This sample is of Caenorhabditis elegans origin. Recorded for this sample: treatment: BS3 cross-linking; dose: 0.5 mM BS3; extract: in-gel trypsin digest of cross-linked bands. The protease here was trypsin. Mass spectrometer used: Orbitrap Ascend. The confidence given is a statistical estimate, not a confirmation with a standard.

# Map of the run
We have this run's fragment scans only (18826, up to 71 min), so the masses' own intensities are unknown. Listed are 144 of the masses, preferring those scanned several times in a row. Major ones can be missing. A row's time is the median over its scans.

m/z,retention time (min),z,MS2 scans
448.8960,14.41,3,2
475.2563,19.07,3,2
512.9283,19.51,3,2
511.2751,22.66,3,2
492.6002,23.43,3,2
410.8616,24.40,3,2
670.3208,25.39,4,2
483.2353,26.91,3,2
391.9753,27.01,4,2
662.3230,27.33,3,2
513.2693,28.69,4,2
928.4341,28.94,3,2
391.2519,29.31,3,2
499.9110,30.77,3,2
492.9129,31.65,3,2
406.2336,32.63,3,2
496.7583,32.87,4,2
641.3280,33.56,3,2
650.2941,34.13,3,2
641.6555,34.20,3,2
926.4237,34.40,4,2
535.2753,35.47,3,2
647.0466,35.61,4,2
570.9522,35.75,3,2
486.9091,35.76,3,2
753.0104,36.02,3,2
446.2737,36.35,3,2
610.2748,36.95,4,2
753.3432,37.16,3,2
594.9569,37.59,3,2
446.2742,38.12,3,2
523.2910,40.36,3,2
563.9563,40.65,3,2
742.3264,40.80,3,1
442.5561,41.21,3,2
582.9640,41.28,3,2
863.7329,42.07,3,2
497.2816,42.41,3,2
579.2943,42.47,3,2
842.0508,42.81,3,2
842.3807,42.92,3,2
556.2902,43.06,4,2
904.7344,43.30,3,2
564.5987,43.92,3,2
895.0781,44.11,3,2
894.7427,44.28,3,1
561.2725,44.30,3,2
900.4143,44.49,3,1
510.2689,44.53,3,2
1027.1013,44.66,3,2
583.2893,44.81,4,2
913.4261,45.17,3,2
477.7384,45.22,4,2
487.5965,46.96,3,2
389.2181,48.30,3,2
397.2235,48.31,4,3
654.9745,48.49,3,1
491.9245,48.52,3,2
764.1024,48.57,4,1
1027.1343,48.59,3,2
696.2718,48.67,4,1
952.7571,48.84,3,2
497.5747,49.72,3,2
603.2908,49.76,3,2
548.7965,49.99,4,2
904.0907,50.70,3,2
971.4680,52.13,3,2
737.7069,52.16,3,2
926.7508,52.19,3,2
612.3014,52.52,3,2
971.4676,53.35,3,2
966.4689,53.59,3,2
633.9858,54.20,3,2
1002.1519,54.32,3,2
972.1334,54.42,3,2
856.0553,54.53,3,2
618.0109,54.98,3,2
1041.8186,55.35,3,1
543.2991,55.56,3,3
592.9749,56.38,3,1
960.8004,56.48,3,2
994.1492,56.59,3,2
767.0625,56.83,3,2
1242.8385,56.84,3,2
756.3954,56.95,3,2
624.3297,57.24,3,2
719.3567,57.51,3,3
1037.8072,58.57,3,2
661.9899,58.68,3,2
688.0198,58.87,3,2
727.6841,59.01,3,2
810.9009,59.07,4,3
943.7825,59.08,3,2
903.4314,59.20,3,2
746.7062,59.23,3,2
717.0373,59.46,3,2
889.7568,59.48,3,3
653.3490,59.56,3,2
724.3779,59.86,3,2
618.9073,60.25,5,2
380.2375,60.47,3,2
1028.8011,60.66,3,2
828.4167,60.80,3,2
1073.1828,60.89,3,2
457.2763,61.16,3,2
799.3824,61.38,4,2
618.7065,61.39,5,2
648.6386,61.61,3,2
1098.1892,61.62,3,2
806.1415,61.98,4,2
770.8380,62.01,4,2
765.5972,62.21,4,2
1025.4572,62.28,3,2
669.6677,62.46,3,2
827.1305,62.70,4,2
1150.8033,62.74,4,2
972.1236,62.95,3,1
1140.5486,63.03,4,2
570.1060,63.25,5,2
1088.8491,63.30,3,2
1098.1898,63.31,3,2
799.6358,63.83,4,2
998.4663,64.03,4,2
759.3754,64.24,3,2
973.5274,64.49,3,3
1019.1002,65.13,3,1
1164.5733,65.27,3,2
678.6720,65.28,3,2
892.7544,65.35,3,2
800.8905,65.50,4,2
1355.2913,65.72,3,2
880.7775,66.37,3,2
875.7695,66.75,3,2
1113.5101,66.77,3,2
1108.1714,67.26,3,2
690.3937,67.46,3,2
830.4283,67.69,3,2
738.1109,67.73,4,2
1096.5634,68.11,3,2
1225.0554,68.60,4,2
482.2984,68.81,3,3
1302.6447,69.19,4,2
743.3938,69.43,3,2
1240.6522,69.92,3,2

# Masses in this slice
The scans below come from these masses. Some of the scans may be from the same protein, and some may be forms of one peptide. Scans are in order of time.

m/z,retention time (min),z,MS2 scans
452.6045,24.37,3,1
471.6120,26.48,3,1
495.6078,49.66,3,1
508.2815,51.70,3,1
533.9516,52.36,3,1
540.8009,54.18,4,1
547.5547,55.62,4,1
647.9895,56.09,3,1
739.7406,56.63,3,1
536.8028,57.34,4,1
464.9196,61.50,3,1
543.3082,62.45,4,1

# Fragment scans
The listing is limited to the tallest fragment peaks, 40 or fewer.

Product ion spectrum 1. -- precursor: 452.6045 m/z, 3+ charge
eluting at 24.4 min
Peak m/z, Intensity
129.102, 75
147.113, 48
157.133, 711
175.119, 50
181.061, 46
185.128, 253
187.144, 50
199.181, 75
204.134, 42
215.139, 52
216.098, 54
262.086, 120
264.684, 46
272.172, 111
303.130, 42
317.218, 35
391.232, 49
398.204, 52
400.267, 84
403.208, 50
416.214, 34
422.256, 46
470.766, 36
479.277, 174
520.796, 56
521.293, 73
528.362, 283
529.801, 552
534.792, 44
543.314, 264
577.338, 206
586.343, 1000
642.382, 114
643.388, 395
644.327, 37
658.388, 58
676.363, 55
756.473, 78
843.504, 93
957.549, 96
Leading candidate: ALLTNSLDKKPR
Match confidence: firm
From: Condensin complex subunit dpy-26 (dpy-26, G5EGE9)
Explained peaks: 157.133 is a2; 175.119 is y1; 185.128 is b2; 187.144 is int. LT-CO; 215.139 is int. LT; 216.098 is int. TN; 264.684 is y4++; 272.172 is y2; 303.130 is int. TNS; 391.232 is y10+++; 400.267 is y3; 416.214 is int. LTNS; 422.256 is y7++; 470.766 is y8-NH3++; 479.277 is y8++; 520.796 is y9-H2O++; 521.293 is y9-NH3++; 528.362 is y4; 529.801 is y9++; 577.338 is y10-H2O++; 586.343 is y10++; 643.388 is y5; 756.473 is y6; 843.504 is y7; 957.549 is y8

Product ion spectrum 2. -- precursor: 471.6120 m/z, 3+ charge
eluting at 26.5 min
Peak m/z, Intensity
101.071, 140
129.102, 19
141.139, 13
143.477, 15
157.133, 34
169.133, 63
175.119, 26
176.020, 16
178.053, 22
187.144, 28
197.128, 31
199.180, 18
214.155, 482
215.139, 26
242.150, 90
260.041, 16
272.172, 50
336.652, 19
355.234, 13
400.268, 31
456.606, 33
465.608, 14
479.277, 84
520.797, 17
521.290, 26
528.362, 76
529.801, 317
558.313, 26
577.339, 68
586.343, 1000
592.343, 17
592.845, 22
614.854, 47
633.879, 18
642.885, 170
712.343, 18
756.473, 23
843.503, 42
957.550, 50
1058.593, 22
Relative to scan 1, this peptide measures about 57.02 Da heavier. Shared peaks include that scan's y3, y4, y6, y7, y8, y8++, y9++ and y10++. Shifted by that mass: scan 1's b2 to 242.150.
Leading candidate: [+57.0215]-ALLTNSLDKKPR
Match confidence: good
From: Condensin complex subunit dpy-26 (dpy-26, G5EGE9)
Explained peaks: 101.071 is a1; 175.119 is y1; 187.144 is int. LT-CO; 197.128 is int. LT-H2O; 214.155 is a2; 215.139 is int. LT; 242.150 is b2; 272.172 is y2; 355.234 is b3; 400.268 is y3; 465.608 is precursor-H2O+++; 479.277 is y8++; 520.797 is y9-H2O++; 521.290 is y9-NH3++; 528.362 is y4; 529.801 is y9++; 577.339 is y10-H2O++; 586.343 is y10++; 633.879 is y11-H2O++; 642.885 is y11++; 756.473 is y6; 843.503 is y7; 957.550 is y8; 1058.593 is y9

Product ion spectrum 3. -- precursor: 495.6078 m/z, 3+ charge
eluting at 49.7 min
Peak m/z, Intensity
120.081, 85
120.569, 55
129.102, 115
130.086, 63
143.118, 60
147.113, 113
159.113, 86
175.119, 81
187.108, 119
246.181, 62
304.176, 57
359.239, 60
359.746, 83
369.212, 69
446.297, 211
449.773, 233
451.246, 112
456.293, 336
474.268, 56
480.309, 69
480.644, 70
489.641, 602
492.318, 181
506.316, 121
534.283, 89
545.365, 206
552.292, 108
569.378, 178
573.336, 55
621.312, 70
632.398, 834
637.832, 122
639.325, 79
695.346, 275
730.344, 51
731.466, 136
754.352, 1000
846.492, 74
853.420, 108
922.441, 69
Leading candidate: RFFTSDVSVSLVK
Match confidence: firm
From: Condensin complex subunit dpy-26 (dpy-26, G5EGE9)
Explained peaks: 120.081 is imm(F); 129.102 is y1-H2O; 130.086 is y1-NH3; 147.113 is y1; 159.113 is int. VS-CO; 187.108 is int. VS; 246.181 is y2; 304.176 is b2; 446.297 is y4; 451.246 is b3; 534.283 is b4-H2O; 545.365 is y5; 552.292 is b4; 621.312 is b5-H2O; 632.398 is y6; 639.325 is b5; 731.466 is y7; 754.352 is b6; 846.492 is y8; 853.420 is b7; 922.441 is b8-H2O

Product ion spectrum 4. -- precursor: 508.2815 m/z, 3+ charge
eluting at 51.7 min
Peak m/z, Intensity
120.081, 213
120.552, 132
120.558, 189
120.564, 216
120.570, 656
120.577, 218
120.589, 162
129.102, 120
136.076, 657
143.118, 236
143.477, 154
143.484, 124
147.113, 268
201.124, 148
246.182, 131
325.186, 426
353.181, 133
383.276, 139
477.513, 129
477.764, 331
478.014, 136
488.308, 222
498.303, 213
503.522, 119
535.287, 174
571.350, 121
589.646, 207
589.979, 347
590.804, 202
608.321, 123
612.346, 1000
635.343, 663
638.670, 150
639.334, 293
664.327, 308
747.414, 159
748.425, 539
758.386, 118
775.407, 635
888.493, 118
Leading candidate: RILDNYLM[+15.9949]LEVK
Match confidence: firm
From: Condensin complex subunit dpy-26 (dpy-26, G5EGE9)
Explained peaks: 129.102 is y1-H2O; 136.076 is imm(Y); 147.113 is y1; 246.182 is y2; 383.276 is b3; 488.308 is y4; 498.303 is b4; 612.346 is b5; 635.343 is y5; 639.334 is b10++; 747.414 is a6; 748.425 is y6; 758.386 is b6-NH3; 775.407 is b6; 888.493 is b7

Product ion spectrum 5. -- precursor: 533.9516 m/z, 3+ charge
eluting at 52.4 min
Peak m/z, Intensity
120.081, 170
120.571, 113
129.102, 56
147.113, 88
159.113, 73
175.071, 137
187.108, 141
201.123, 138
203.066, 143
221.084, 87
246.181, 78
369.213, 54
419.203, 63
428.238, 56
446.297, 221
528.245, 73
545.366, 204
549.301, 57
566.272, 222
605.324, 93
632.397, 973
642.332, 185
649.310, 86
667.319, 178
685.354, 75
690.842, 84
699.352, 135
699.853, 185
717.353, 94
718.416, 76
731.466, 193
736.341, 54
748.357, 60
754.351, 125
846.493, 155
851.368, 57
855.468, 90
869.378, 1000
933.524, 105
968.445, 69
Against scan 3, this peptide measures about 115.03 Da heavier. Recurring here: that scan's y1, y2, y4, y5, y6, y7 and y8. Moved by the same mass: that scan's b2 to 419.203 (b3 here), b3 to 566.272 (b4 here), b4 to 667.319 (b5 here), b5 to 754.351 (b6 here), b6 to 869.378 (b7 here).
Leading candidate: DRFFTSDVSVSLVK
Match confidence: firm
From: Condensin complex subunit dpy-26 (dpy-26, G5EGE9)
Explained peaks: 120.081 is imm(F); 129.102 is y1-H2O; 147.113 is y1; 159.113 is int. VS-CO; 175.071 is int. SD-CO; 187.108 is int. VS; 201.123 is int. SL; 203.066 is int. SD; 246.181 is y2; 419.203 is b3; 446.297 is y4; 528.245 is b9++; 545.366 is y5; 566.272 is b4; 632.397 is y6; 649.310 is b5-H2O; 667.319 is b5; 731.466 is y7; 736.341 is b6-H2O; 754.351 is b6; 846.493 is y8; 851.368 is b7-H2O; 869.378 is b7; 933.524 is y9; 968.445 is b8

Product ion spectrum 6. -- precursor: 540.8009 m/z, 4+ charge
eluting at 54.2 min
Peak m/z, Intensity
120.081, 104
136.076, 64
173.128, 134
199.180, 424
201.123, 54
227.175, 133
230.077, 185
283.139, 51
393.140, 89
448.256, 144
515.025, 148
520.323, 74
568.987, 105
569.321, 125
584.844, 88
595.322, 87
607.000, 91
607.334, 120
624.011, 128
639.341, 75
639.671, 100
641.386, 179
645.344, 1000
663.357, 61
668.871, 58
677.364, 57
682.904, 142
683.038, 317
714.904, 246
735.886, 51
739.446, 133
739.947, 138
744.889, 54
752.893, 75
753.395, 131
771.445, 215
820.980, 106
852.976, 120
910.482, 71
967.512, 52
Leading candidate: ILDNYLM[+15.9949]LEVKDRPVIGR
Match confidence: firm
From: Condensin complex subunit dpy-26 (dpy-26, G5EGE9)
Explained peaks: 136.076 is imm(Y); 199.180 is a2; 227.175 is b2; 230.077 is int. DN; 393.140 is int. DNY; 520.323 is y9++; 568.987 is y14+++; 569.321 is y14+++ M+1; 584.844 is y10++; 607.000 is y15+++; 607.334 is y15+++ M+1; 641.386 is y11++; 645.344 is y16+++; 682.904 is y12-CH4SO++; 683.038 is y17+++; 714.904 is y12++; 739.446 is y13-CH4SO++; 739.947 is y13-CH4SO++ M+1; 771.445 is y13++; 820.980 is y14-CH4SO++; 852.976 is y14++; 967.512 is y16++

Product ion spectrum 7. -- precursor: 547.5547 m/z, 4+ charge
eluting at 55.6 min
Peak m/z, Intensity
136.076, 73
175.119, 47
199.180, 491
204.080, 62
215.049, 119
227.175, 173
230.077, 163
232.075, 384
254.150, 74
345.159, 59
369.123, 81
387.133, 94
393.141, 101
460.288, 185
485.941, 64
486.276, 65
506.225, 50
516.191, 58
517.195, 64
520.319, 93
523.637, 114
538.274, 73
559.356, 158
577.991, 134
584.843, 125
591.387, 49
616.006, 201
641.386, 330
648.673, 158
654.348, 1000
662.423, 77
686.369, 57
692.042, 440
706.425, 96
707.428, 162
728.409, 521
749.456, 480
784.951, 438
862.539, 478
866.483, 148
Leading candidate: no confident match

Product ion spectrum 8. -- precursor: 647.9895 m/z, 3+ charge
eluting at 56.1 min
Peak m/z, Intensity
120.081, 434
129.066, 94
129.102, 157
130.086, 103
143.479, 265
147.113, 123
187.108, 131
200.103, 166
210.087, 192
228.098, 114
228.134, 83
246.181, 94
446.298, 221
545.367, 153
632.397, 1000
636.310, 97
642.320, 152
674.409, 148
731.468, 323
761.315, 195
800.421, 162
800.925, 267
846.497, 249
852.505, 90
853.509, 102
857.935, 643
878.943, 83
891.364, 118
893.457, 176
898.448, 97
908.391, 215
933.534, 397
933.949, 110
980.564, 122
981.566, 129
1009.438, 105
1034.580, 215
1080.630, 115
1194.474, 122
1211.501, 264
Relative to scan 5, the neutral mass is about 342.11 Da heavier. The peaks in common include scan 5's y1, y2, y4, y5, y6, y7, y8 and y9. Moved by the same mass: scan 5's b3 to 761.315 (b6 here), b4 to 908.391 (b7 here), b5 to 1009.438 (b8 here), b7 to 1211.501 (b10 here).
Leading candidate: [+42.0106]-NADDRFFTSDVSVSLVK
Match confidence: good
From: Condensin complex subunit dpy-26 (dpy-26, G5EGE9)
Explained peaks: 120.081 is imm(F); 129.066 is a1; 129.102 is y1-H2O; 130.086 is y1-NH3; 147.113 is y1; 187.108 is int. VS; 200.103 is a2; 210.087 is b2-H2O; 228.098 is b2; 246.181 is y2; 446.298 is y4; 545.367 is y5; 632.397 is y6; 642.320 is precursor-NH3+++; 731.468 is y7; 761.315 is b6; 800.421 is y14++; 800.925 is y14++ M+1; 846.497 is y8; 857.935 is y15++; 891.364 is b7-NH3; 893.457 is y16++; 908.391 is b7; 933.534 is y9; 1009.438 is b8; 1034.580 is y10; 1194.474 is b10-NH3; 1211.501 is b10

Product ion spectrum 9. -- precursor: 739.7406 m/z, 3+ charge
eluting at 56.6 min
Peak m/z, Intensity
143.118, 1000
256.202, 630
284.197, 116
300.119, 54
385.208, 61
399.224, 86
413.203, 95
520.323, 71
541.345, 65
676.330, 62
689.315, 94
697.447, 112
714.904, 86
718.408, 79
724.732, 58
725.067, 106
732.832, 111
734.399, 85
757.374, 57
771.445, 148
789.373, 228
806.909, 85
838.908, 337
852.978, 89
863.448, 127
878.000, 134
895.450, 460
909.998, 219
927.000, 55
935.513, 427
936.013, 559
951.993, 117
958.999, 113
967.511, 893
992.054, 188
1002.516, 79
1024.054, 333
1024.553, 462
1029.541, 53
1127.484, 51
Against scan 6, this peptide measures about 57.03 Da heavier. Shared peaks include scan 6's y9++, y12++, y13++, y14++ and y16++. Moved by the same mass: that scan's b2 to 284.197.
Leading candidate: [+57.0215]-ILDNYLM[+15.9949]LEVKDRPVIGR
Match confidence: good
From: Condensin complex subunit dpy-26 (dpy-26, G5EGE9)
Explained peaks: 143.118 is a1; 256.202 is a2; 284.197 is b2; 399.224 is b3; 520.323 is y9++; 541.345 is y5; 676.330 is b5; 697.447 is y6; 714.904 is y12++; 718.408 is precursor-CH4SO+++; 771.445 is y13++; 852.978 is y14++; 878.000 is y15-CH4SO++; 909.998 is y15++; 935.513 is y16-CH4SO++; 936.013 is y16-CH4SO++ M+1; 958.999 is y16-NH3++; 967.511 is y16++; 992.054 is y17-CH4SO++; 1024.054 is y17++; 1024.553 is y17++ M+1

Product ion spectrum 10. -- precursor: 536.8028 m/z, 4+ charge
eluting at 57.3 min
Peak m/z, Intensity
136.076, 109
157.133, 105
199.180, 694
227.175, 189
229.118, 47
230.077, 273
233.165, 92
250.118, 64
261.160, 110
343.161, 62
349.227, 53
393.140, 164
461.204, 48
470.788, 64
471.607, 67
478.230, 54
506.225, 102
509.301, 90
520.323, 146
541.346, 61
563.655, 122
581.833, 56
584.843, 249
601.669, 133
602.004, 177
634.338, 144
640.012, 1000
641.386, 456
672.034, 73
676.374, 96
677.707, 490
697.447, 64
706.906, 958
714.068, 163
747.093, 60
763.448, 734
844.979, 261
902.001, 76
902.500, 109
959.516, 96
Compared with scan 6, the neutral mass is about 15.99 Da lighter. Shared peaks include scan 6's b2, y9++, y10++ and y11++. Moved by the same mass, divided by the ion's charge: scan 6's y12++ to 706.906, y13++ to 763.448, y14++ to 844.979, y14+++ to 563.655, y15+++ to 601.669.
Leading candidate: ILDNYLMLEVKDRPVIGR
Match confidence: firm
From: Condensin complex subunit dpy-26 (dpy-26, G5EGE9)
Explained peaks: 136.076 is imm(Y); 199.180 is a2; 227.175 is b2; 229.118 is int. LD; 230.077 is int. DN; 343.161 is int. LDN; 349.227 is y6++; 393.140 is int. DNY; 470.788 is y8++; 471.607 is y12+++; 506.225 is int. LDNY; 509.301 is y13+++; 520.323 is y9++; 541.346 is y5; 563.655 is y14+++; 584.843 is y10++; 601.669 is y15+++; 602.004 is y15+++ M+1; 640.012 is y16+++; 641.386 is y11++; 677.707 is y17+++; 697.447 is y6; 706.906 is y12++; 763.448 is y13++; 844.979 is y14++; 902.001 is y15++; 902.500 is y15++ M+1; 959.516 is y16++

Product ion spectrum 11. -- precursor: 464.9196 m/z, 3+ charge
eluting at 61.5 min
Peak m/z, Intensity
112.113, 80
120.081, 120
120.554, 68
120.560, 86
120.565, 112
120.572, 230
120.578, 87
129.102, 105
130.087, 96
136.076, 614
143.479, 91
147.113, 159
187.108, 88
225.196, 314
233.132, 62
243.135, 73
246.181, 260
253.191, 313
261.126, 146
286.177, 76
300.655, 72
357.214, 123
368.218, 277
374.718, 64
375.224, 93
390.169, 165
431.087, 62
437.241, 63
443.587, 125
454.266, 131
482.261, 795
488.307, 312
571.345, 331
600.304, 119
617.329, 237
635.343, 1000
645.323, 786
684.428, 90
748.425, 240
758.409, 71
Against scan 4, this peptide measures about 130.09 Da lighter. Shared peaks include that scan's y1, y2, y4, y5 and y6. Moved by the same mass: that scan's b3 to 253.191 (b2 here), b4 to 368.218 (b3 here), b5 to 482.261 (b4 here), b6 to 645.323 (b5 here), b7 to 758.409 (b6 here).
Leading candidate: [+26.0157]-ILDNYLM[+15.9949]LEVK
Match confidence: good
From: Condensin complex subunit dpy-26 (dpy-26, G5EGE9)
Explained peaks: 112.113 is a1; 129.102 is y1-H2O; 130.087 is y1-NH3; 136.076 is imm(Y); 147.113 is y1; 225.196 is a2; 233.132 is int. LM[+15.9949]-CO; 243.135 is int. LE; 246.181 is y2; 253.191 is b2; 261.126 is int. LM[+15.9949]; 357.214 is y3-H2O; 368.218 is b3; 374.718 is y6++; 375.224 is y3; 390.169 is int. M[+15.9949]LE; 443.587 is precursor-CH4SO+++; 454.266 is a4; 482.261 is b4; 488.307 is y4; 571.345 is y5-CH4SO; 617.329 is y5-H2O; 635.343 is y5; 645.323 is b5; 684.428 is y6-CH4SO; 748.425 is y6; 758.409 is b6

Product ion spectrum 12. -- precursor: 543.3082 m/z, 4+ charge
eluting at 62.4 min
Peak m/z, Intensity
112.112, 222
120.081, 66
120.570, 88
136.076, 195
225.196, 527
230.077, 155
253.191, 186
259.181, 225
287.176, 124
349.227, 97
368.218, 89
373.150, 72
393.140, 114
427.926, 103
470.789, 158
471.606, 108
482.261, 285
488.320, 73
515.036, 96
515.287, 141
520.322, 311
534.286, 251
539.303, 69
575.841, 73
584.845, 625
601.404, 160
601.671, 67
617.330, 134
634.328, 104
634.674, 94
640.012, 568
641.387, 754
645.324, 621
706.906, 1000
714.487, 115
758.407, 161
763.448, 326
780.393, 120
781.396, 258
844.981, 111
Relative to scan 10, the neutral mass is about 26.02 Da heavier. Shared peaks include scan 10's y10++, y11++, y12++, y12+++, y13++, y14++, y15+++ and y16+++. Moved by the same mass: that scan's b2 to 253.191.
Leading candidate: [+26.0157]-ILDNYLMLEVKDRPVIGR
Match confidence: good
From: Condensin complex subunit dpy-26 (dpy-26, G5EGE9)
Explained peaks: 112.112 is a1; 136.076 is imm(Y); 225.196 is a2; 230.077 is int. DN; 253.191 is b2; 349.227 is y6++; 368.218 is b3; 393.140 is int. DNY; 427.926 is y11+++; 470.789 is y8++; 471.606 is y12+++; 482.261 is b4; 520.322 is y9++; 575.841 is y10-H2O++; 584.845 is y10++; 601.671 is y15+++; 617.330 is a5; 640.012 is y16+++; 641.387 is y11++; 645.324 is b5; 706.906 is y12++; 758.407 is b6; 763.448 is y13++; 844.981 is y14++

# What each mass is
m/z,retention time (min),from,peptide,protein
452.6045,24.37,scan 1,ALLTNSLDKKPR,dpy-26
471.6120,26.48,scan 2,[+57.0215]-ALLTNSLDKKPR,dpy-26
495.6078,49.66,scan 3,RFFTSDVSVSLVK,dpy-26
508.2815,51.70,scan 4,RILDNYLM[+15.9949]LEVK,dpy-26
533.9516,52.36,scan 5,DRFFTSDVSVSLVK,dpy-26
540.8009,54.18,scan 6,ILDNYLM[+15.9949]LEVKDRPVIGR,dpy-26
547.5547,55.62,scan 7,not assigned,-
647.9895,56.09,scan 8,[+42.0106]-NADDRFFTSDVSVSLVK,dpy-26
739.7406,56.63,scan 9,[+57.0215]-ILDNYLM[+15.9949]LEVKDRPVIGR,dpy-26
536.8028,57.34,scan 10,ILDNYLMLEVKDRPVIGR,dpy-26
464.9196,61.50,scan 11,[+26.0157]-ILDNYLM[+15.9949]LEVK,dpy-26
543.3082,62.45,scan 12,[+26.0157]-ILDNYLMLEVKDRPVIGR,dpy-26

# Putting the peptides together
- Scans 1, 2, 3, 4, 5, 6, 8, 9, 10, 11 and 12: 7 peptides of Condensin complex subunit dpy-26 (dpy-26, G5EGE9). These scans cover residues 309-325 and 329-358 of its 1263 residues.